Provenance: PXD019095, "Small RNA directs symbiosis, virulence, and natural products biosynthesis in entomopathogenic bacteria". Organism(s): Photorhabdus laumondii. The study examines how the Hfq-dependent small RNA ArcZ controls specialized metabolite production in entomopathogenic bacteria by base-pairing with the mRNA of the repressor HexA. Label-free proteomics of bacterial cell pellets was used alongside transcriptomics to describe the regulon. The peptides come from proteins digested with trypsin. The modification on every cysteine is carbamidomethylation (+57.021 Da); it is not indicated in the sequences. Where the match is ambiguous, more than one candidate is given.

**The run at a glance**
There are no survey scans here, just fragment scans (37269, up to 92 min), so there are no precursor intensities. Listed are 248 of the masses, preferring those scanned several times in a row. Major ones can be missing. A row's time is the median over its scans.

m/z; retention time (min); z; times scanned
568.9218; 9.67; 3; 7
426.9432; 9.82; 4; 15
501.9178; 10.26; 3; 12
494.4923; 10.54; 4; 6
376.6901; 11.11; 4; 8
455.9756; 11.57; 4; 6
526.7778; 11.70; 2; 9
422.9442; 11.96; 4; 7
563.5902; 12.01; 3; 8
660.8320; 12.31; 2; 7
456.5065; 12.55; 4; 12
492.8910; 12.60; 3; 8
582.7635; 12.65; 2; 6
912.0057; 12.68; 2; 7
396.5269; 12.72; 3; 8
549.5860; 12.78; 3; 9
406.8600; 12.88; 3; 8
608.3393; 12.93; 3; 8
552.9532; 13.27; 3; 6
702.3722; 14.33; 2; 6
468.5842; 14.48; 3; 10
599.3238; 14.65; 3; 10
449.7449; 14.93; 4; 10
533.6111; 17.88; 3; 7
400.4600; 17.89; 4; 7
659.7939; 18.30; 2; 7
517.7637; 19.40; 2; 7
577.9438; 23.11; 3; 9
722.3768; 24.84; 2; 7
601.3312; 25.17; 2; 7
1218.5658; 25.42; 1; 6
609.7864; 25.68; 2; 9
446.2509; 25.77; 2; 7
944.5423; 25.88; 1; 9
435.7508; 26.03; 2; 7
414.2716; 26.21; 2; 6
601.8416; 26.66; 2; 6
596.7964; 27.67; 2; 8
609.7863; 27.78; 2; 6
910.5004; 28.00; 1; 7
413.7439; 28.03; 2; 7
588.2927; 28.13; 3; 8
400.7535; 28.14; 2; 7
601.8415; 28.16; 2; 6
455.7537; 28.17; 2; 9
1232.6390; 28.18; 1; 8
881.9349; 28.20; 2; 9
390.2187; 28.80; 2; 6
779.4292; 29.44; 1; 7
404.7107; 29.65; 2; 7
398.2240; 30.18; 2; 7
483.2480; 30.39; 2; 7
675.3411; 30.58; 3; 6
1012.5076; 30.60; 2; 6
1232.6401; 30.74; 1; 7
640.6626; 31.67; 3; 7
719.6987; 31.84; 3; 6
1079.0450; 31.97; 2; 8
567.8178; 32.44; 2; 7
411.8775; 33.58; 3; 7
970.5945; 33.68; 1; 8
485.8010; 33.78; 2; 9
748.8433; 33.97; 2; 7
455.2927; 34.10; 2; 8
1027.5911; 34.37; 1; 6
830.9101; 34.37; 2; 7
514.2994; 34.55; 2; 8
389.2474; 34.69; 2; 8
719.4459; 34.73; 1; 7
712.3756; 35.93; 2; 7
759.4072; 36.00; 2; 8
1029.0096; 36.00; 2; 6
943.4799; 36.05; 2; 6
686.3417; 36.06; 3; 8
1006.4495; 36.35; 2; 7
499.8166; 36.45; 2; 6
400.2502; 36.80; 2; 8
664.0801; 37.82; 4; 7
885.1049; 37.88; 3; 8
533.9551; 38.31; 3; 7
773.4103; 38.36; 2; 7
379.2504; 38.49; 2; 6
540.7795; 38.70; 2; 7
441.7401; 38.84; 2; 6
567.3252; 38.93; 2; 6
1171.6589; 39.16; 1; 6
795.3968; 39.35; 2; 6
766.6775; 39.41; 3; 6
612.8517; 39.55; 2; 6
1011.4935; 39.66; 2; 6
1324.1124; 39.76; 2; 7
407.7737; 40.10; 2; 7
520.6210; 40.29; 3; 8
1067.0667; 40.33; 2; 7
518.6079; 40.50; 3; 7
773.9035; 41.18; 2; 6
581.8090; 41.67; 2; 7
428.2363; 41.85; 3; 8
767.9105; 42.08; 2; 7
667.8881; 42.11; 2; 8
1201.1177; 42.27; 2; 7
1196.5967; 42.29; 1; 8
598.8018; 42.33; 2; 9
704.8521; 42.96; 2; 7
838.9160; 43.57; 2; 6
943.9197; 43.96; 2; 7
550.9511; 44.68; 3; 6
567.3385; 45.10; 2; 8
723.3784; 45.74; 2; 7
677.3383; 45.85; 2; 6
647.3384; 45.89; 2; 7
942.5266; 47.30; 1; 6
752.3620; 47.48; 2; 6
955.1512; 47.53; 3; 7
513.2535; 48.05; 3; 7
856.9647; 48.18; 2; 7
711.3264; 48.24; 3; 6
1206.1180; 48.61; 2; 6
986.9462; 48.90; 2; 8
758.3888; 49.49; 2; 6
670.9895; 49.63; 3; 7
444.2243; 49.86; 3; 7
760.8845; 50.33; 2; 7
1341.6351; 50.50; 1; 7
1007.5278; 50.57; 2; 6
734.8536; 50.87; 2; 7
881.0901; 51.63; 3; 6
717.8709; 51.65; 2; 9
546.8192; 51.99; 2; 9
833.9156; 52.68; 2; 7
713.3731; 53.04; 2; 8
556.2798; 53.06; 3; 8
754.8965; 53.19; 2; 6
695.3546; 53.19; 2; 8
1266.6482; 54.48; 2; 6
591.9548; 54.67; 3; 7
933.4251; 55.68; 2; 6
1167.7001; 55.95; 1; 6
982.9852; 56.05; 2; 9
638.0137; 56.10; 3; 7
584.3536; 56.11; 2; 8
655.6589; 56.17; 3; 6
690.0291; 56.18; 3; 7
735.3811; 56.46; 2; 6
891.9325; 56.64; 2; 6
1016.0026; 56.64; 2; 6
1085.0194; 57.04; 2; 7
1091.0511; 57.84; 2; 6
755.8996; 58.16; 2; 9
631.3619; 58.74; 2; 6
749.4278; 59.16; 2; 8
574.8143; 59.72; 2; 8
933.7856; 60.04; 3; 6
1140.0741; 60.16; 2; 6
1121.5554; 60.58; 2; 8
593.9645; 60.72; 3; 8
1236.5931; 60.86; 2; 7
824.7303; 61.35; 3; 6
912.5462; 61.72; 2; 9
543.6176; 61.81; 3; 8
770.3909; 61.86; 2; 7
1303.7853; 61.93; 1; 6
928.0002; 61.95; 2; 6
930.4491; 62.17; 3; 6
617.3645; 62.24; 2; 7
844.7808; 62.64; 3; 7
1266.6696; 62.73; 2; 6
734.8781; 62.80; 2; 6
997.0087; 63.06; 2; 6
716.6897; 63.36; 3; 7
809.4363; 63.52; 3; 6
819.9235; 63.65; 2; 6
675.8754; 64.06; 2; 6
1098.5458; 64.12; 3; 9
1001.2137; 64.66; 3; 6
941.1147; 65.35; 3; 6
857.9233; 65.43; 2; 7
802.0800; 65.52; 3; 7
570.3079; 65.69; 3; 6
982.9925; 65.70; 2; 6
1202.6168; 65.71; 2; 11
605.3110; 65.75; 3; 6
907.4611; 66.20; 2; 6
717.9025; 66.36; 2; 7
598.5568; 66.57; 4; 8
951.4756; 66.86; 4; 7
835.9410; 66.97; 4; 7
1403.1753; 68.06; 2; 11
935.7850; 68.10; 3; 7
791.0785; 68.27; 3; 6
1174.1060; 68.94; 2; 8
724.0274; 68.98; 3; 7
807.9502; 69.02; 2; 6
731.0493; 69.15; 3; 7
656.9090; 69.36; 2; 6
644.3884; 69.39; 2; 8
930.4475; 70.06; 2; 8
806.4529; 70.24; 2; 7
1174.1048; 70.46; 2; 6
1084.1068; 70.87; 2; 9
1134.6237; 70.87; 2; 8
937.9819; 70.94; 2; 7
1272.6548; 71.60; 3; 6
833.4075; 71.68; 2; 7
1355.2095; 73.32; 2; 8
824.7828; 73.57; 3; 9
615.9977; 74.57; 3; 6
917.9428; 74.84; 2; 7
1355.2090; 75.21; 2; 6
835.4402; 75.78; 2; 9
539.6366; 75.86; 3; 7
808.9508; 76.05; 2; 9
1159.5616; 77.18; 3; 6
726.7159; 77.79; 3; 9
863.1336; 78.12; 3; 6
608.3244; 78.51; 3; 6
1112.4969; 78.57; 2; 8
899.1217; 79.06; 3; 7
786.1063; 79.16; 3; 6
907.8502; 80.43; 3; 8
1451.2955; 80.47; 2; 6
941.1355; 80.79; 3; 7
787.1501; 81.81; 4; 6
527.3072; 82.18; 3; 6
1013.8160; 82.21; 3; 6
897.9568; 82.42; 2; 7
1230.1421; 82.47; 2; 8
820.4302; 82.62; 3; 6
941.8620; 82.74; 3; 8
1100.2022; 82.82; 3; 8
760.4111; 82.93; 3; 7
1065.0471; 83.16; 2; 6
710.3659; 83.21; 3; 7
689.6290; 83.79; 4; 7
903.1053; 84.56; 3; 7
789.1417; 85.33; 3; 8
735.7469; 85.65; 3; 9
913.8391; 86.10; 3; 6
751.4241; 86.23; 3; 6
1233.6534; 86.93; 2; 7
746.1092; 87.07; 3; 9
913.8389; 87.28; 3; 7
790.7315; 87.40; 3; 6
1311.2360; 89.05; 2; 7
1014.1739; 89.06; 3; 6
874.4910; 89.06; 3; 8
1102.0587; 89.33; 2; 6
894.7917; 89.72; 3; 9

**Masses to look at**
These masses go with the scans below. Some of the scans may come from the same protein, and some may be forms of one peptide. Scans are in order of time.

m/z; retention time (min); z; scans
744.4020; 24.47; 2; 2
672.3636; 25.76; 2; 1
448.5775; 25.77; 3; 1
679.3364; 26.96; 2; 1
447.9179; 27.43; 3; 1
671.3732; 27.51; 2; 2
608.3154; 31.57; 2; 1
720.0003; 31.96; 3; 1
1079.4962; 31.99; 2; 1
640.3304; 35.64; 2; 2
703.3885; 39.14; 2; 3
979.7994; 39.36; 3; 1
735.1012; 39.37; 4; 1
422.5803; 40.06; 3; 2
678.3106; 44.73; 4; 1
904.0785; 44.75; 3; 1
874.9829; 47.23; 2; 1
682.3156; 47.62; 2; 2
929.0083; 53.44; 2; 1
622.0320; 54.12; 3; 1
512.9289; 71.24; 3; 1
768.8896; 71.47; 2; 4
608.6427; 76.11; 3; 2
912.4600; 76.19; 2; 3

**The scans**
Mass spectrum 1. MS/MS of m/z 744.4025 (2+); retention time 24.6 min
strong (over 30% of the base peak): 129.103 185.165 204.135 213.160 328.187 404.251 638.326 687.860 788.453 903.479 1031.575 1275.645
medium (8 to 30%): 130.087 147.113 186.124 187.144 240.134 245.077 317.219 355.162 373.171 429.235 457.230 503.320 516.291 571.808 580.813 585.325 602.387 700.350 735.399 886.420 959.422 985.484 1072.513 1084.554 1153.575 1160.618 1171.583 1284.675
Call: LVDEKN(+0.98)GEVVSIGK (near certain)
Peaks accounted for:
y1-18: 129.103
y1-17: 130.087
y1: 147.113
a2: 185.165
y2-18: 186.124
y2: 204.135
b2: 213.160
internal DE: 245.077
y3: 317.219
b3: 328.187
internal DEK-18: 355.162
internal DEK: 373.171
y4: 404.251
a4: 429.235
b4: 457.230
y5: 503.320
y10(2+): 516.291
y11-18(2+): 571.808
y11(2+): 580.813
b5: 585.325
y6: 602.387
y12(2+): 638.326
y13(2+): 687.860
b6: 700.350
parent-18(2+): 735.399
y8: 788.453
b8: 886.420
y9: 903.479
b9: 985.484
y10: 1031.575
b10: 1084.554
b11-18: 1153.575
y11: 1160.618
b11: 1171.583
y12: 1275.645
b12: 1284.675

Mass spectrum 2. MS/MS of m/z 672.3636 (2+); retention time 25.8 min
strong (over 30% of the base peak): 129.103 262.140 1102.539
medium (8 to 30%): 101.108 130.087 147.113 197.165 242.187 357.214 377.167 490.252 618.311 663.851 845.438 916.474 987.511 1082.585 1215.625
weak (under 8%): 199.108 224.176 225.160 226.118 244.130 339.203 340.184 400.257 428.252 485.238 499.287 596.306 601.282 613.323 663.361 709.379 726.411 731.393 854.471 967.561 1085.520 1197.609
Call: KLDAANLQLDDK (near certain)
Peaks accounted for:
a1: 101.108
y1-18: 129.103
y1-17: 130.087
y1: 147.113
b2-18: 224.176
b2-17: 225.160
b2: 242.187
y2-18: 244.130
y2: 262.140
b3-18: 339.203
b3-17: 340.184
b3: 357.214
y3: 377.167
a4: 400.257
b4: 428.252
y4: 490.252
b5: 499.287
b6-17: 596.306
y5-17: 601.282
y5: 618.311
parent-18(2+): 663.361
parent-17(2+): 663.851
b7: 726.411
y6: 731.393
y7: 845.438
b8: 854.471
y8: 916.474
b9: 967.561
y9: 987.511
b10: 1082.585
y10-17: 1085.520
y10: 1102.539
b11: 1197.609
y11: 1215.625

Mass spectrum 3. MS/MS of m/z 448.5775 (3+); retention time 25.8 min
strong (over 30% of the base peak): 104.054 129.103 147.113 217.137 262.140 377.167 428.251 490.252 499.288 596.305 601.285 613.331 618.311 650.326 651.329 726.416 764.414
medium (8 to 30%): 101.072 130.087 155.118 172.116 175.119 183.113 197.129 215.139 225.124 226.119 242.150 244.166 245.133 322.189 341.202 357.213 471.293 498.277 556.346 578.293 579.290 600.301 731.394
Same neutral mass as scan 2, in a different charge state and at about the same time. Recurring here: scan 2's b5, b7, y1, y2, y3, y4, y5 and y6.
Call: KLDAANLQLDDK (near certain)
Peaks accounted for:
imm(Q): 101.072
y1-18: 129.103
y1-17: 130.087
y1: 147.113
internal LQ: 242.150
y2: 262.140
b3: 357.213
y3: 377.167
b4: 428.251
a5: 471.293
y4: 490.252
b5: 499.288
b6-17: 596.305
y5-18: 600.301
y5-17: 601.285
b6: 613.331
y5: 618.311
b7: 726.416
y6: 731.394

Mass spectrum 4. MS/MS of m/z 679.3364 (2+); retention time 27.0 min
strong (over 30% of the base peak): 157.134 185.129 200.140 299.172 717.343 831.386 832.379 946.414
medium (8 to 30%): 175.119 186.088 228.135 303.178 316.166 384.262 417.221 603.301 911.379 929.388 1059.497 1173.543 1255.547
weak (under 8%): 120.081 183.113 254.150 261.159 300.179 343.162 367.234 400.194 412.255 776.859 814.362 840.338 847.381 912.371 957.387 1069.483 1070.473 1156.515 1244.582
Call: LANIDNNWNQR (near certain)
Peaks accounted for:
a2: 157.134
y1: 175.119
b2: 185.129
internal AN: 186.088
internal NI-28: 200.140
internal NI: 228.135
b3: 299.172
b3+i: 300.179
y2: 303.178
internal NID: 343.162
a4: 384.262
y3-17: 400.194
b4: 412.255
y3: 417.221
y4: 603.301
y5: 717.343
y6-17: 814.362
y6: 831.386
y6+i: 832.379
y7-17: 929.388
y7: 946.414
y8: 1059.497
y9-17: 1156.515
y9: 1173.543
y10: 1244.582

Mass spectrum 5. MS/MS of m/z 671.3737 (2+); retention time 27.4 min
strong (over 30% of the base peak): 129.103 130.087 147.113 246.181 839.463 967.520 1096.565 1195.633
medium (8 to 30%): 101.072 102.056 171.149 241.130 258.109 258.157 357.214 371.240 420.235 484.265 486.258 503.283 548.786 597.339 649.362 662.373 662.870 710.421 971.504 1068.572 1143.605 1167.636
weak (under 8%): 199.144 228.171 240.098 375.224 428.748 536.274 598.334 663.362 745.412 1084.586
Call: TRLPELEQEVK (near certain)
Peaks accounted for:
imm(Q): 101.072
imm(E): 102.056
y1-18: 129.103
y1-17: 130.087
y1: 147.113
y2-18: 228.171
internal EQ-18: 240.098
b2-17: 241.130
y2: 246.181
internal EQ: 258.109
b2: 258.157
y3-18: 357.214
b3: 371.240
y3: 375.224
b7(2+): 420.235
b8(2+): 484.265
y8(2+): 486.258
y4: 503.283
b9(2+): 548.786
b5: 597.339
b5+i: 598.334
parent-18(2+): 662.373
parent-18(2+)+i: 662.870
parent-18(2+)+2i: 663.362
b6: 710.421
y6: 745.412
b7: 839.463
b8: 967.520
y8: 971.504
a9: 1068.572
y9: 1084.586
b9: 1096.565
a10: 1167.636
b10: 1195.633

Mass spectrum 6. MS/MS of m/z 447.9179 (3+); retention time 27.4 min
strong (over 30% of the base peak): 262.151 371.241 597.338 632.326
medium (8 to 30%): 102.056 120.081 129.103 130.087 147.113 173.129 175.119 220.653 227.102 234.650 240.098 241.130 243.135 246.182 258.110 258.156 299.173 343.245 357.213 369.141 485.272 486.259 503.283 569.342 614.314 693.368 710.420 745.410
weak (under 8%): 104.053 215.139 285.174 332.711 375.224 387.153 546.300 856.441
The same neutral mass as scan 5, in a different charge state and at about the same time. Shared peaks include scan 5's b5, b6, y1, y2, y3, y4, y6 and y8(2+).
Call: TRLPELEQEVK (near certain)
Peaks accounted for:
imm(E): 102.056
y1-18: 129.103
y1-17: 130.087
y1: 147.113
internal EL-28: 215.139
internal PE: 227.102
b4(2+): 234.650
internal EQ-18: 240.098
b2-17: 241.130
internal EL: 243.135
y2: 246.182
internal EQ: 258.110
b2: 258.156
b5(2+): 299.173
a3: 343.245
y3-18: 357.213
internal EQE-18: 369.141
b3: 371.241
y3: 375.224
internal EQE: 387.153
y4-18: 485.272
y8(2+): 486.259
y4: 503.283
a5: 569.342
b5: 597.338
y5-18: 614.314
y5: 632.326
b6: 710.420
y6: 745.410
y7-18: 856.441

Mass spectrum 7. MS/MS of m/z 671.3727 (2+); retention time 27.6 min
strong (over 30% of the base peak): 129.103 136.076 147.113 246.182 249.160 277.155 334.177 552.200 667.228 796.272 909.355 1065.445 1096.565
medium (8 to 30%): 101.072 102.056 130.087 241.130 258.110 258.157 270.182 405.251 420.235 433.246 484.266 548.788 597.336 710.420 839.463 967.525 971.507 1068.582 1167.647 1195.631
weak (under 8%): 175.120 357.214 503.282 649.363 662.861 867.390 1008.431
The same neutral mass as scan 6, in a different charge state and at about the same time. Recurring here: that scan's b2, b5, b6, y1, y2 and y4.
Call: TRLPELEQEVK (near certain)
Peaks accounted for:
imm(Q): 101.072
imm(E): 102.056
y1-18: 129.103
y1-17: 130.087
y1: 147.113
b2-17: 241.130
y2: 246.182
b2: 258.157
y3-18: 357.214
b7(2+): 420.235
b8(2+): 484.266
y4: 503.282
b9(2+): 548.788
b5: 597.336
parent-17(2+): 662.861
b6: 710.420
b7: 839.463
b8: 967.525
y8: 971.507
a9: 1068.582
b9: 1096.565
a10: 1167.647
b10: 1195.631

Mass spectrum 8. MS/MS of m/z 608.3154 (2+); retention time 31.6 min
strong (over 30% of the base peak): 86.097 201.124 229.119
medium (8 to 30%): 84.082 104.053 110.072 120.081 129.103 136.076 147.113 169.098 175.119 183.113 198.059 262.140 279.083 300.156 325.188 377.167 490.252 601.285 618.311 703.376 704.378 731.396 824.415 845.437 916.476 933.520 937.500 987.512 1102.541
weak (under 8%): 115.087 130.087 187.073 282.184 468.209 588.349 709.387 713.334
Against scan 3, this peptide measures about 128.09 Da lighter. The peaks in common include that scan's y1, y2, y3, y4, y5 and y6. Shifted by that mass: that scan's b3 to 229.119 (b2 here), b4 to 300.156 (b3 here).
Call: LDAANLQLDDK (near certain)
Peaks accounted for:
imm(K-17): 84.082
imm(L/I): 86.097
y1-18: 129.103
y1-17: 130.087
y1: 147.113
internal DA: 187.073
a2: 201.124
b2: 229.119
y2: 262.140
b3: 300.156
y3: 377.167
b5-17: 468.209
y4: 490.252
y5-17: 601.285
y5: 618.311
y6: 731.396
y7: 845.437
y8: 916.476
y9: 987.512
y10: 1102.541

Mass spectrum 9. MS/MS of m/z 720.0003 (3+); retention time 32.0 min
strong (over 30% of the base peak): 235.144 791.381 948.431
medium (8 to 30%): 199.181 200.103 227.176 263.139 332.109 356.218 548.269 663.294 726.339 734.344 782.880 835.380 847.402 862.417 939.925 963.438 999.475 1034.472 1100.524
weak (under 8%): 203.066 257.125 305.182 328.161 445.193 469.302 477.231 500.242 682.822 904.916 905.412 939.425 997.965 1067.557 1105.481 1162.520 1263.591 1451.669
Call: YVSDELSTYTHAGPGNQYR (near certain)
Peaks accounted for:
internal SD: 203.066
a2: 235.144
b2: 263.139
internal SDE: 332.109
internal SDEL: 445.193
y9(2+): 500.242
y12(2+): 682.822
y13(2+): 726.339
y14(2+): 782.880
y7: 791.381
y15(2+): 847.402
y8: 862.417
y16(2+): 904.916
y16(2+)+i: 905.412
y17-18(2+): 939.425
y17-17(2+): 939.925
y17(2+): 948.431
y18(2+): 997.965
y9: 999.475
y10: 1100.524
y11: 1263.591
y13: 1451.669
Probably mixed in: LLEIAQQQAQAGATADAGDSAK, charge 3, m/z 719.70; its peaks: b2 227.176, y3 305.182, b3 356.218, b4 469.302, y5 477.231, y6 548.269, y7 663.294, y9 835.380, y11 963.438, y12 1034.472, y13 1162.520

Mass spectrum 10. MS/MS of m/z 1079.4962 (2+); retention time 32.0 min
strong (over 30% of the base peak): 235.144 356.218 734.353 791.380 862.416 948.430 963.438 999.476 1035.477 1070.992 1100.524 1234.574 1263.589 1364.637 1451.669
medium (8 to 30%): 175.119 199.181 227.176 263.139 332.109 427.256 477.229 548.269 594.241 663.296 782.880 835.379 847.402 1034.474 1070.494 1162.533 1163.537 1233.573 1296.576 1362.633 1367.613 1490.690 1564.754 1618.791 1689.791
The same neutral mass as scan 9, in a different charge state and at about the same time. Recurring here: scan 9's y8, y9, y10, y11, y13, y14(2+), y15(2+) and y17(2+).
Call: YVSDELSTYTHAGPGNQYR (near certain)
Peaks accounted for:
y1: 175.119
a2: 235.144
b2: 263.139
internal SDE: 332.109
b5: 594.241
y6: 734.353
y14(2+): 782.880
y7: 791.380
y15(2+): 847.402
y8: 862.416
y17(2+): 948.430
y9: 999.476
parent-18(2+): 1070.494
parent-17(2+): 1070.992
y10: 1100.524
y11: 1263.589
b11: 1296.576
y12: 1364.637
b12: 1367.613
y13: 1451.669
y14: 1564.754
Probably mixed in: LLEIAQQQAQAGATADAGDSAK, charge 2, m/z 1079.04; its peaks: b2 227.176, b3 356.218, y5 477.229, y6 548.269, y7 663.296, y9 835.379, y11 963.438, y12 1034.474, y13 1162.533, y14 1233.573

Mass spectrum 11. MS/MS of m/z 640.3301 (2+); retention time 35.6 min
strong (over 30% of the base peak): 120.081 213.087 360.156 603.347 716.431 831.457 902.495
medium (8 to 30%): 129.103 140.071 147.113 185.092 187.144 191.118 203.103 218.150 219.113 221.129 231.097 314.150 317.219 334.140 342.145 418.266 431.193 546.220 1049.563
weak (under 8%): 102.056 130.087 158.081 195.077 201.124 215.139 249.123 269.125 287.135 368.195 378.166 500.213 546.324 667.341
Call: ETFADIGQTVAK (near certain)
Peaks accounted for:
a1: 102.056
imm(F): 120.081
y1-18: 129.103
y1-17: 130.087
y1: 147.113
internal FA-28: 191.118
y2-17: 201.124
a2: 203.103
b2-18: 213.087
y2: 218.150
internal FA: 219.113
internal TF-28: 221.129
b2: 231.097
internal TF: 249.123
internal GQT-18: 269.125
internal GQT: 287.135
y3: 317.219
internal FAD: 334.140
b3-18: 360.156
b3: 378.166
y4: 418.266
b4-18: 431.193
b5-18: 546.220
y5: 546.324
y6: 603.347
y7: 716.431
y8: 831.457
y9: 902.495
y10: 1049.563

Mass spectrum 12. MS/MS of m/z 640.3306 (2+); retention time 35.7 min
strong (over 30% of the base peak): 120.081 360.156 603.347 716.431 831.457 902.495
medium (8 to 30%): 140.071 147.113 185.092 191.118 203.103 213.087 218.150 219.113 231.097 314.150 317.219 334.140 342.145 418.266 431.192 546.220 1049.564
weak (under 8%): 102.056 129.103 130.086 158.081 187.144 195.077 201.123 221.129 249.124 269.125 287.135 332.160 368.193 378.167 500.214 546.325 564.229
The same precursor as scan 11 and at about the same time. The peaks in common include that scan's y3, y4, y5, y6, y7, y8, y9 and y10.
Call: ETFADIGQTVAK (near certain)
Peaks accounted for:
a1: 102.056
imm(F): 120.081
y1-18: 129.103
y1-17: 130.086
y1: 147.113
internal FA-28: 191.118
y2-17: 201.123
a2: 203.103
b2-18: 213.087
y2: 218.150
internal FA: 219.113
internal TF-28: 221.129
b2: 231.097
internal TF: 249.124
internal GQT-18: 269.125
internal GQT: 287.135
y3: 317.219
internal FAD: 334.140
b3-18: 360.156
b3: 378.167
y4: 418.266
b4-18: 431.192
b5-18: 546.220
y5: 546.325
b5: 564.229
y6: 603.347
y7: 716.431
y8: 831.457
y9: 902.495
y10: 1049.564

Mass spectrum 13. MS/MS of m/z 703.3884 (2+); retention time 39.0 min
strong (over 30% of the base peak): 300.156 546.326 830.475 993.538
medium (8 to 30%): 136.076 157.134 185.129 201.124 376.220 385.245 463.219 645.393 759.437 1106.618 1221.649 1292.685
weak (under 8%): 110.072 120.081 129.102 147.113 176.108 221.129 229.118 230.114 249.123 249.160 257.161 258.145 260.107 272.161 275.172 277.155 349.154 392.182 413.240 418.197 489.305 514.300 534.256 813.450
Call: IADIYANVGITQK (near certain)
Peaks accounted for:
y1-18: 129.102
imm(Y): 136.076
y1: 147.113
a2: 157.134
b2: 185.129
internal DI-28: 201.124
internal DI: 229.118
internal TQ: 230.114
internal IY-28: 249.160
y2-18: 257.161
y2-17: 258.145
a3: 272.161
y2: 275.172
internal IY: 277.155
b3: 300.156
internal YAN: 349.154
y3: 376.220
a4: 385.245
internal DIY: 392.182
b4: 413.240
internal ADIY: 463.219
y4: 489.305
y5: 546.326
y6: 645.393
y7: 759.437
y8-17: 813.450
y8: 830.475
y9: 993.538
y10: 1106.618
y11: 1221.649
y12: 1292.685

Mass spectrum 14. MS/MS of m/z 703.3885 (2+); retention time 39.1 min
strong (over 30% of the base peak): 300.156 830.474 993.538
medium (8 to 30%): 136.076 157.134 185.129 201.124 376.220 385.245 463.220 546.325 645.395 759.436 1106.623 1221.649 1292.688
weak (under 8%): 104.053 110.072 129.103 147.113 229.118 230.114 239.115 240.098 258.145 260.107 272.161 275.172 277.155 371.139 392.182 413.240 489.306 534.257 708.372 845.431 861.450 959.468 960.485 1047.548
Same precursor as scan 13 and at about the same time. Recurring here: scan 13's y5, y6, y7, y8, y9, y10, y11 and y12.
Call: IADIYANVGITQK (near certain)
Peaks accounted for:
y1-18: 129.103
imm(Y): 136.076
y1: 147.113
a2: 157.134
b2: 185.129
internal DI-28: 201.124
internal DI: 229.118
internal TQ: 230.114
y2-17: 258.145
a3: 272.161
y2: 275.172
internal IY: 277.155
b3: 300.156
y3: 376.220
a4: 385.245
internal DIY: 392.182
b4: 413.240
internal ADIY: 463.220
y4: 489.306
y5: 546.325
y6: 645.395
y7: 759.436
y8: 830.474
y9: 993.538
y10: 1106.623
y11: 1221.649
y12: 1292.688

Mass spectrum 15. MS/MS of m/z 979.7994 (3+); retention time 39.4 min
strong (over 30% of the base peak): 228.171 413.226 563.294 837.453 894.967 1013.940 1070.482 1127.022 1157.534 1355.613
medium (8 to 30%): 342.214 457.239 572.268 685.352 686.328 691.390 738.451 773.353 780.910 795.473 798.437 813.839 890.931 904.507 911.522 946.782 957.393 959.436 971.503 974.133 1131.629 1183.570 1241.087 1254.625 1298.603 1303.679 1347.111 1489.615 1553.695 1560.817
Call: VKNDDILILTADHGCDPTWSGTDHTR (near certain)
Peaks accounted for:
b2: 228.171
b3: 342.214
y3: 413.226
b4: 457.239
b5: 572.268
b6: 685.352
y6: 686.328
y7: 773.353
b7: 798.437
y14(2+): 813.839
b16(2+): 890.931
b8: 911.522
y25(3+): 946.782
y17(2+): 957.393
y8: 959.436
y18(2+): 1013.940
y19(2+): 1070.482
y20(2+): 1127.022
y10: 1157.534
y21(2+): 1183.570
y22(2+): 1241.087
y23(2+): 1298.603
y24-17(2+): 1347.111
y24(2+): 1355.613
y13: 1489.615

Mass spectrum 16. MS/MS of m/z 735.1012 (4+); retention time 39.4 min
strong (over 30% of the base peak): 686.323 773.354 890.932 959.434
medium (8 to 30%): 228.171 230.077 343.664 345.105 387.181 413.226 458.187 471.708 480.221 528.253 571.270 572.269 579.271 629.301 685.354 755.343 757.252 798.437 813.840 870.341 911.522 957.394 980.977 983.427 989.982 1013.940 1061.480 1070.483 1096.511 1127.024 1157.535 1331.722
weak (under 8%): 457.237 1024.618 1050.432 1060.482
Same neutral mass as scan 15, in a different charge state and at about the same time. Recurring here: scan 15's y7, y8, y10, y14(2+), y17(2+), y18(2+), y19(2+) and y20(2+).
Call: VKNDDILILTADHGCDPTWSGTDHTR (near certain)
Peaks accounted for:
b2: 228.171
internal ND: 230.077
y6(2+): 343.664
internal NDD: 345.105
y7(2+): 387.181
y3: 413.226
b4: 457.237
internal NDDI: 458.187
y8-17(2+): 471.708
y8(2+): 480.221
y4: 528.253
b5: 572.269
y10(2+): 579.271
y5: 629.301
b6: 685.354
y6: 686.323
y7-18: 755.343
y7: 773.354
b7: 798.437
y14(2+): 813.840
b16(2+): 890.932
b8: 911.522
y17(2+): 957.394
y8: 959.434
b18-18(2+): 980.977
b18(2+): 989.982
y18(2+): 1013.940
y9: 1060.482
y19-18(2+): 1061.480
y19(2+): 1070.483
y20(2+): 1127.024
y10: 1157.535

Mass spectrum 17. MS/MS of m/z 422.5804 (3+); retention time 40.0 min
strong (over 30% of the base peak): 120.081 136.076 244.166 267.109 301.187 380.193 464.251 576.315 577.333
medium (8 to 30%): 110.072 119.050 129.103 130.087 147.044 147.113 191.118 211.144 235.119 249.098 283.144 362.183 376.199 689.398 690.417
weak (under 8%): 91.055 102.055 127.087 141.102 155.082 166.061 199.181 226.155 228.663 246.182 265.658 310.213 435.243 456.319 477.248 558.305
Call: EHIPVLIYGPK (near certain)
Peaks accounted for:
a1: 102.055
imm(H): 110.072
internal GP-28: 127.087
y1-18: 129.103
y1-17: 130.087
imm(Y): 136.076
y1: 147.113
internal GP: 155.082
internal IP: 211.144
y2-18: 226.155
y2: 244.166
b2-18: 249.098
b2: 267.109
y3: 301.187
internal IPV: 310.213
b3-18: 362.183
b3: 380.193
y4: 464.251
b4: 477.248
b5-18: 558.305
b5: 576.315
y5: 577.333
b6: 689.398
y6: 690.417

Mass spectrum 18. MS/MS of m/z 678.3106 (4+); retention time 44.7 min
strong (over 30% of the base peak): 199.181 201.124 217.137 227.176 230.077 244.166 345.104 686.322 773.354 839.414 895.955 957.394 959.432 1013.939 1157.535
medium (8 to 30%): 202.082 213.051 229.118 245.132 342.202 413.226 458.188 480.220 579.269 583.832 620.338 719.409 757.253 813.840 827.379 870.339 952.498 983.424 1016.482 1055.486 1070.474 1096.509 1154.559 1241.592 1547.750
Compared with scan 16, the neutral mass is about 227.16 Da lighter. Shared peaks include scan 16's y8, y8(2+), y10, y10(2+), y14(2+), y17(2+), y18(2+) and y19(2+). Shifted by that mass: scan 16's b4 to 230.077 (b2 here), b5 to 345.104 (b3 here), b6 to 458.188 (b4 here).
Call: NDDILILTADHGCDPTWSGTDHTR (near certain)
Peaks accounted for:
internal IL-28: 199.181
internal DI-28: 201.124
a2: 202.082
b2-17: 213.051
internal IL: 227.176
internal DI: 229.118
b2: 230.077
internal DIL: 342.202
b3: 345.104
y3: 413.226
b4: 458.188
y8(2+): 480.220
y10(2+): 579.269
y6: 686.322
y7: 773.354
y14(2+): 813.840
b9-17: 952.498
y17(2+): 957.394
y8: 959.432
y18(2+): 1013.939
y19(2+): 1070.474
y10: 1157.535

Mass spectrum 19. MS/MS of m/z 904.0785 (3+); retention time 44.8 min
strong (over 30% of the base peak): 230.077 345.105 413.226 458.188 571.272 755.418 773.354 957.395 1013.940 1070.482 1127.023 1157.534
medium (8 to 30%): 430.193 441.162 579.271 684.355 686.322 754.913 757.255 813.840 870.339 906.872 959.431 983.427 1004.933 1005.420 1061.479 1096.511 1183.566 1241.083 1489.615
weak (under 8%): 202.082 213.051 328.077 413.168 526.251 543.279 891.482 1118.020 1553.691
The same neutral mass as scan 18, at another charge and at about the same time. Recurring here: scan 18's y7, y8, y10, y10(2+), y14(2+), y17(2+), y18(2+) and y19(2+).
Call: NDDILILTADHGCDPTWSGTDHTR (near certain)
Peaks accounted for:
a2: 202.082
b2-17: 213.051
b2: 230.077
b3-17: 328.077
b3: 345.105
y3: 413.226
a4: 430.193
b4-17: 441.162
b4: 458.188
a5: 543.279
b5: 571.272
y10(2+): 579.271
b6: 684.355
y6: 686.322
y7: 773.354
y14(2+): 813.840
y16(2+): 906.872
y17(2+): 957.395
y8: 959.431
y18-18(2+): 1004.933
y18-17(2+): 1005.420
y18(2+): 1013.940
y19-18(2+): 1061.479
y19(2+): 1070.482
y20-18(2+): 1118.020
y20(2+): 1127.023
y10: 1157.534
y21(2+): 1183.566
y22(2+): 1241.083
y13: 1489.615
b14: 1553.691

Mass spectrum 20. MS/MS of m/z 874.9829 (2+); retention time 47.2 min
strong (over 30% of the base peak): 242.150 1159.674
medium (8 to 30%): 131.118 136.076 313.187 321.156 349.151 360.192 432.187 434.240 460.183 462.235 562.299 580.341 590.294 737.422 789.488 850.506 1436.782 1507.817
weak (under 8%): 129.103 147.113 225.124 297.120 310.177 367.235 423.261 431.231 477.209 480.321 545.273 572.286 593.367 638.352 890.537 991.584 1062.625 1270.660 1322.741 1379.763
Call: LQAGGYPATTPVAVIYK (near certain)
Peaks accounted for:
y1-18: 129.103
imm(Y): 136.076
y1: 147.113
b2-17: 225.124
b2: 242.150
y2: 310.177
b3: 313.187
internal AGGY: 349.151
internal PVAV: 367.235
y3: 423.261
internal PVAVI: 480.321
a6: 562.299
b6-18: 572.286
y11(2+): 580.341
b6: 590.294
y5: 593.367
y7: 789.488
y8: 890.537
y9: 991.584
y10: 1062.625
y11: 1159.674
y12: 1322.741
y13: 1379.763
y14: 1436.782
y15: 1507.817

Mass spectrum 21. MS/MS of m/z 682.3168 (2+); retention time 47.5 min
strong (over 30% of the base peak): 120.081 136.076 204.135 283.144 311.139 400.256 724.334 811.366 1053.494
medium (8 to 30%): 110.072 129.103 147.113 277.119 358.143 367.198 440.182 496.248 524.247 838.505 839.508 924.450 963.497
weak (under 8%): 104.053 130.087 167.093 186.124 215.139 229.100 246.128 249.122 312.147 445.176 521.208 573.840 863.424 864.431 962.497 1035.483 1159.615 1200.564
Call: YFELSPMEYGK (near certain)
Peaks accounted for:
imm(M): 104.053
imm(F): 120.081
y1-18: 129.103
y1-17: 130.087
imm(Y): 136.076
y1: 147.113
y2-18: 186.124
y2: 204.135
internal PM: 229.100
internal FE-28: 249.122
internal FE: 277.119
a2: 283.144
b2: 311.139
b2+i: 312.147
internal PME: 358.143
y3: 367.198
b3: 440.182
internal SPME: 445.176
internal PMEY: 521.208
y6: 724.334
y7: 811.366
y8: 924.450
y9-18: 1035.483
y9: 1053.494
y10: 1200.564

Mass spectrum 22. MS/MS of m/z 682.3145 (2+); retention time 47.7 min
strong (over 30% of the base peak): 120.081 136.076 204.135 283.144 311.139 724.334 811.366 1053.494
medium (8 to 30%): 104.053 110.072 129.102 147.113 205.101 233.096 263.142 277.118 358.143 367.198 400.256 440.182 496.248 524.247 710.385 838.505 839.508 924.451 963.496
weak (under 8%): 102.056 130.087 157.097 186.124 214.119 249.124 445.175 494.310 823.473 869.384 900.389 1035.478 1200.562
Same precursor as scan 21 and at about the same time. The peaks in common include that scan's y1, y2, y3, y6, y7, y8, y9 and y10.
Call: YFELSPMEYGK (near certain)
Peaks accounted for:
imm(E): 102.056
imm(M): 104.053
imm(F): 120.081
y1-18: 129.102
y1-17: 130.087
imm(Y): 136.076
y1: 147.113
y2-18: 186.124
y2: 204.135
internal FE-28: 249.124
internal FE: 277.118
a2: 283.144
b2: 311.139
internal PME: 358.143
y3: 367.198
b3: 440.182
internal SPME: 445.175
y6: 724.334
y7: 811.366
y8: 924.451
y9-18: 1035.478
y9: 1053.494
y10: 1200.562

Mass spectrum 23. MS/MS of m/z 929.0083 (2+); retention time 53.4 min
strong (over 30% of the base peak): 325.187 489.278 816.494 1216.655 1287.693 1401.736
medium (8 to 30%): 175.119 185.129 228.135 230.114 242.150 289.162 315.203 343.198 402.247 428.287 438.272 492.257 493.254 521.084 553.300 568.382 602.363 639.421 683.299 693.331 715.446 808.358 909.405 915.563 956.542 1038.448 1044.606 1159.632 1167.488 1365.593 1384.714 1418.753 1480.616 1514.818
Call: IAGTLNAGDEVTLISINR (near certain)
Peaks accounted for:
y1: 175.119
b2: 185.129
internal LN: 228.135
internal AGT: 230.114
b3: 242.150
y2: 289.162
a4: 315.203
b4-18: 325.187
b4: 343.198
y3: 402.247
b5-18: 438.272
y4: 489.278
b6-17: 553.300
y5: 602.363
y6: 715.446
y7: 816.494
y8: 915.563
y9: 1044.606
y10: 1159.632
y11: 1216.655
y12: 1287.693
y13-17: 1384.714
y13: 1401.736
y14: 1514.818

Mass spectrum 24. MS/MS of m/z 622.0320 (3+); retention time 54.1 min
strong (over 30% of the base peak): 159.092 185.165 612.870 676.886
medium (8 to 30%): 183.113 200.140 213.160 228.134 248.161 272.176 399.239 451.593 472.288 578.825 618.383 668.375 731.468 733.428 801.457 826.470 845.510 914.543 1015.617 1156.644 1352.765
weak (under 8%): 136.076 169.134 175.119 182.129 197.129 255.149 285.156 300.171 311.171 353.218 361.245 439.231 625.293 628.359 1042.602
Call: LVWLPVNQLSNKPSLR (near certain)
Peaks accounted for:
imm(W): 159.092
internal PV-28: 169.134
y1: 175.119
a2: 185.165
internal PV: 197.129
b2: 213.160
y4-17(2+): 228.134
internal WL-28: 272.176
internal WL: 300.171
internal PVN: 311.171
b3: 399.239
internal PVNQ: 439.231
y4: 472.288
y10(2+): 578.825
y11(2+): 628.359
y12-17(2+): 668.375
y12(2+): 676.886
y13(2+): 733.428
y7: 801.457
y14(2+): 826.470
y8: 914.543
y9: 1042.602
y10: 1156.644
y12: 1352.765

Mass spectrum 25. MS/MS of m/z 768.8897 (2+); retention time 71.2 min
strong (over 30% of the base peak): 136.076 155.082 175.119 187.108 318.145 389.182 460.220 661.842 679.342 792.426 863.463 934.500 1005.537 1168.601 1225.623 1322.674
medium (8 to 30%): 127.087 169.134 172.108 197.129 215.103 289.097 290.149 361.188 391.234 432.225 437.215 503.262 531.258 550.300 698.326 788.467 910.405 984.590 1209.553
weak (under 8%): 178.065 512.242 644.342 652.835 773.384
Call: DVPGYAAALELFDR (near certain)
Peaks accounted for:
internal PG-28: 127.087
imm(Y): 136.076
internal PG: 155.082
internal VP-28: 169.134
y1: 175.119
a2: 187.108
internal VP: 197.129
b2: 215.103
y2: 290.149
internal PGY: 318.145
internal PGYA: 389.182
y3: 437.215
internal PGYAA: 460.220
internal PGYAAA: 531.258
y4: 550.300
y12-18(2+): 652.835
y12(2+): 661.842
y5: 679.342
y6: 792.426
y7: 863.463
y8: 934.500
y9: 1005.537
y10: 1168.601
y11: 1225.623
y12: 1322.674
Probably mixed in: HFIQGDPDLADIPVLAAAAPFK, charge 3, m/z 769.41; its peaks: y3 391.234, b6 698.326, y8 788.467, b8 910.405, y10 984.590, b11 1209.553

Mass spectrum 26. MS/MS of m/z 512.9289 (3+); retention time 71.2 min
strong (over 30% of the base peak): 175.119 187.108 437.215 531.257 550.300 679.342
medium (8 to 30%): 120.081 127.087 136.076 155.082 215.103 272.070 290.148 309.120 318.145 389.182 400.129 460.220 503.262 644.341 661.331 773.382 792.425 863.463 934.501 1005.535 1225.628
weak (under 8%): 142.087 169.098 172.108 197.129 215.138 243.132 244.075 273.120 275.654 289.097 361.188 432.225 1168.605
The same neutral mass as scan 25, in a different charge state and at about the same time. The peaks in common include scan 25's y4, y5, y6, y7, y8, y9, y10 and y11.
Call: DVPGYAAALELFDR (near certain)
Peaks accounted for:
imm(F): 120.081
internal PG-28: 127.087
imm(Y): 136.076
internal PG: 155.082
y1: 175.119
a2: 187.108
internal VP: 197.129
b2: 215.103
internal LE-28: 215.138
internal LE: 243.132
y2-17: 273.120
y4(2+): 275.654
y2: 290.148
internal PGY: 318.145
internal PGYA: 389.182
y3: 437.215
internal PGYAA: 460.220
internal PGYAAA: 531.257
y4: 550.300
y5-18: 661.331
y5: 679.342
y6: 792.425
y7: 863.463
y8: 934.501
y9: 1005.535
y10: 1168.605
y11: 1225.628

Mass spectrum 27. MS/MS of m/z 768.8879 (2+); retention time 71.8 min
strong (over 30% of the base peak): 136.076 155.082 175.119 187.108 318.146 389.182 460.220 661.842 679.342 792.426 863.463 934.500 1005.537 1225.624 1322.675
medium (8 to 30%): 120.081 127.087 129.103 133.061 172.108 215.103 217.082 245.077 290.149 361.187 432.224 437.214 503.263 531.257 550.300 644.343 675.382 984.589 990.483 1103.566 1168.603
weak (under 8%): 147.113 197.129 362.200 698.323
Same precursor as scan 25. Recurring here: scan 25's y6, y7, y8, y9, y10, y11, y12 and y12(2+).
Call: DVPGYAAALELFDR (near certain)
Peaks accounted for:
imm(F): 120.081
internal PG-28: 127.087
imm(Y): 136.076
internal PG: 155.082
y1: 175.119
a2: 187.108
internal VP: 197.129
b2: 215.103
y2: 290.149
internal PGY: 318.146
internal PGYA: 389.182
y3: 437.214
internal PGYAA: 460.220
internal PGYAAA: 531.257
y4: 550.300
y12(2+): 661.842
y5: 679.342
y6: 792.426
y7: 863.463
y8: 934.500
y9: 1005.537
y10: 1168.603
y11: 1225.624
y12: 1322.675

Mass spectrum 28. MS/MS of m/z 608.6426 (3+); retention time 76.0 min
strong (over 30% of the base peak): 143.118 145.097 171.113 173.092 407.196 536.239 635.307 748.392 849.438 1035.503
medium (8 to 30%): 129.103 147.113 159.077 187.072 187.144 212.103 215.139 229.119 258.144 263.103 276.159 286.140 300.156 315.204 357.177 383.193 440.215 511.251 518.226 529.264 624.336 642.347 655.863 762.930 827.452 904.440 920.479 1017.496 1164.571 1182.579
Call: ATGIDALFDATLVEMEK (near certain)
Peaks accounted for:
y1-18: 129.103
internal GI-28: 143.118
a2: 145.097
y1: 147.113
internal TG: 159.077
internal GI: 171.113
b2: 173.092
internal DA: 187.072
internal TL-28: 187.144
b3-18: 212.103
internal TL: 215.139
internal ID: 229.119
y2-18: 258.144
internal FD: 263.103
y2: 276.159
internal GID: 286.140
internal IDA: 300.156
internal GIDA: 357.177
y3: 407.196
b5-18: 440.215
b6-18: 511.251
y4-18: 518.226
b6: 529.264
y4: 536.239
b7-18: 624.336
y5: 635.307
b7: 642.347
y6: 748.392
y7: 849.438
b9: 904.440
y8: 920.479
y9-18: 1017.496
y9: 1035.503
y10-18: 1164.571
y10: 1182.579

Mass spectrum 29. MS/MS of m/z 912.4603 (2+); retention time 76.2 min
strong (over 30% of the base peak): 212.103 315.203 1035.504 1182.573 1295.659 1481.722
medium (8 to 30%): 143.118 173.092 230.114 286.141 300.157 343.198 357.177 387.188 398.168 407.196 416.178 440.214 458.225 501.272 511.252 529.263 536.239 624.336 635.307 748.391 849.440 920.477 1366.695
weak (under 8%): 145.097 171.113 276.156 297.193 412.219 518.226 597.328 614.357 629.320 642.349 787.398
The same neutral mass as scan 28, at another charge and at about the same time. Shared peaks include scan 28's y3, y4, y5, y6, y7, y8, y9 and y10.
Call: ATGIDALFDATLVEMEK (near certain)
Peaks accounted for:
internal GI-28: 143.118
a2: 145.097
internal GI: 171.113
b2: 173.092
b3-18: 212.103
b3: 230.114
y2: 276.156
internal GID: 286.141
internal IDA: 300.157
a4: 315.203
b4: 343.198
internal GIDA: 357.177
internal TGID: 387.188
y3: 407.196
b5-18: 440.214
b5: 458.225
a6: 501.272
b6-18: 511.252
y4-18: 518.226
b6: 529.263
y4: 536.239
a7: 614.357
b7-18: 624.336
y5: 635.307
b7: 642.349
y6: 748.391
y7: 849.440
y8: 920.477
y9: 1035.504
y10: 1182.573
y11: 1295.659
y12: 1366.695
y13: 1481.722

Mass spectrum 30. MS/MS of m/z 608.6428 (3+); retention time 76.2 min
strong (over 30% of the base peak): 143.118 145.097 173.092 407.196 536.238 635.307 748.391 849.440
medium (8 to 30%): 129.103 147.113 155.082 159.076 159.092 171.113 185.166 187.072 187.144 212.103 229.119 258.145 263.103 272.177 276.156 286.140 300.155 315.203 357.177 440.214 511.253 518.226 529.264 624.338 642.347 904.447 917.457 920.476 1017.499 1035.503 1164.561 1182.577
The same neutral mass as scan 29, in a different charge state and at about the same time. The peaks in common include that scan's y3, y4, y5, y6, y7, y8, y9 and y10.
Call: ATGIDALFDATLVEMEK (near certain)
Peaks accounted for:
y1-18: 129.103
internal GI-28: 143.118
a2: 145.097
y1: 147.113
b2-18: 155.082
internal TG: 159.076
internal GI: 171.113
b2: 173.092
internal DA: 187.072
b3-18: 212.103
internal ID: 229.119
y2-18: 258.145
internal FD: 263.103
y2: 276.156
internal GID: 286.140
internal IDA: 300.155
internal GIDA: 357.177
y3: 407.196
b5-18: 440.214
b6-18: 511.253
y4-18: 518.226
b6: 529.264
y4: 536.238
b7-18: 624.338
y5: 635.307
b7: 642.347
y6: 748.391
y7: 849.440
b9: 904.447
y8: 920.476
y9-18: 1017.499
y9: 1035.503
y10-18: 1164.561
y10: 1182.577

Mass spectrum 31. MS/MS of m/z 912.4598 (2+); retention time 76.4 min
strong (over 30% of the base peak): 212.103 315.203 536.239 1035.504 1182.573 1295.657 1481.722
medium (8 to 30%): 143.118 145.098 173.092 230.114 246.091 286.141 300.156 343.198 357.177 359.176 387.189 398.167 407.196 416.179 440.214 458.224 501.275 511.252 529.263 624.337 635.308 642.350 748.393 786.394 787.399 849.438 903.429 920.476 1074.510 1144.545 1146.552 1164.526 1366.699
The same neutral mass as scan 28, in a different charge state and at about the same time. Recurring here: scan 28's y3, y4, y5, y6, y7, y8, y9 and y10.
Call: ATGIDALFDATLVEMEK (near certain)
Peaks accounted for:
a2: 145.098
b2: 173.092
b3-18: 212.103
b3: 230.114
internal GID: 286.141
internal IDA: 300.156
a4: 315.203
b4: 343.198
internal GIDA: 357.177
internal TGID: 387.189
y3: 407.196
b5-18: 440.214
b5: 458.224
a6: 501.275
b6-18: 511.252
b6: 529.263
y4: 536.239
b7-18: 624.337
y5: 635.308
b7: 642.350
y6: 748.393
y7: 849.438
y8: 920.476
y9: 1035.504
y10: 1182.573
y11: 1295.657
y12: 1366.699
y13: 1481.722

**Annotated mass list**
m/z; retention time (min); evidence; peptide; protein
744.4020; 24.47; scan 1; LVDEKN(+0.98)GEVVSIGK; deoB
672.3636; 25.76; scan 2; KLDAANLQLDDK; SH3 domain-containing protein (A0A6L9JJT0)
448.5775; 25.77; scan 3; KLDAANLQLDDK; SH3 domain-containing protein (A0A6L9JJT0)
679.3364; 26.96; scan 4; LANIDNNWNQR; SH3 domain-containing protein (A0A6L9JJT0)
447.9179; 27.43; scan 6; TRLPELEQEVK; SH3 domain-containing protein (A0A6L9JJT0)
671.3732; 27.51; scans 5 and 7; TRLPELEQEVK; SH3 domain-containing protein (A0A6L9JJT0)
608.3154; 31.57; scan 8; LDAANLQLDDK; SH3 domain-containing protein (A0A6L9JJT0)
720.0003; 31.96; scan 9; YVSDELSTYTHAGPGNQYR; SH3 domain-containing protein (A0A6L9JJT0)
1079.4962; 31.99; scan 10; YVSDELSTYTHAGPGNQYR; SH3 domain-containing protein (A0A6L9JJT0)
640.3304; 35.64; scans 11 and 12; ETFADIGQTVAK; deoB
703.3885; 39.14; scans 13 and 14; IADIYANVGITQK; deoB
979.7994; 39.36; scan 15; VKNDDILILTADHGCDPTWSGTDHTR; deoB
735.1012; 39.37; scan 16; VKNDDILILTADHGCDPTWSGTDHTR; deoB
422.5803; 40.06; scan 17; EHIPVLIYGPK; deoB
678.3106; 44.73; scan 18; NDDILILTADHGCDPTWSGTDHTR; deoB
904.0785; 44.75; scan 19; NDDILILTADHGCDPTWSGTDHTR; deoB
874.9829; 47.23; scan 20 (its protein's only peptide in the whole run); LQAGGYPATTPVAVIYK; Cobalt-precorrin-4 methyltransferase (A0A6L9JNE4) (rests on one peptide)
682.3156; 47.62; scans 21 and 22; YFELSPMEYGK; deoB
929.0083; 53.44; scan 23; IAGTLNAGDEVTLISINR; SH3 domain-containing protein (A0A6L9JJT0)
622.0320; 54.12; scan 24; LVWLPVNQLSNKPSLR; SH3 domain-containing protein (A0A6L9JJT0)
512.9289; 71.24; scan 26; DVPGYAAALELFDR; deoB
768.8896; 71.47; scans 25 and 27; DVPGYAAALELFDR; deoB
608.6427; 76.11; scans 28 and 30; ATGIDALFDATLVEMEK; deoB
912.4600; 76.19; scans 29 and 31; ATGIDALFDATLVEMEK; deoB

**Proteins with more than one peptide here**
- Scans 1, 11, 12, 13, 14, 15, 16, 17, 18, 19, 21, 22, 25, 26, 27, 28, 29, 30 and 31: 9 peptides of Phosphopentomutase (deoB, Q7N931). These scans cover residues 246-272, 275-291, 314-327, 336-372 and 382-404 of its 407 residues.
- Scans 2, 3, 4, 5, 6, 7, 8, 9, 10, 23 and 24: 7 peptides of SH3 domain-containing protein (GPY51_09275, A0A6L9JJT0). These scans cover residues 27-63, 77-103, 109-119 and 154-165 of its 206 residues.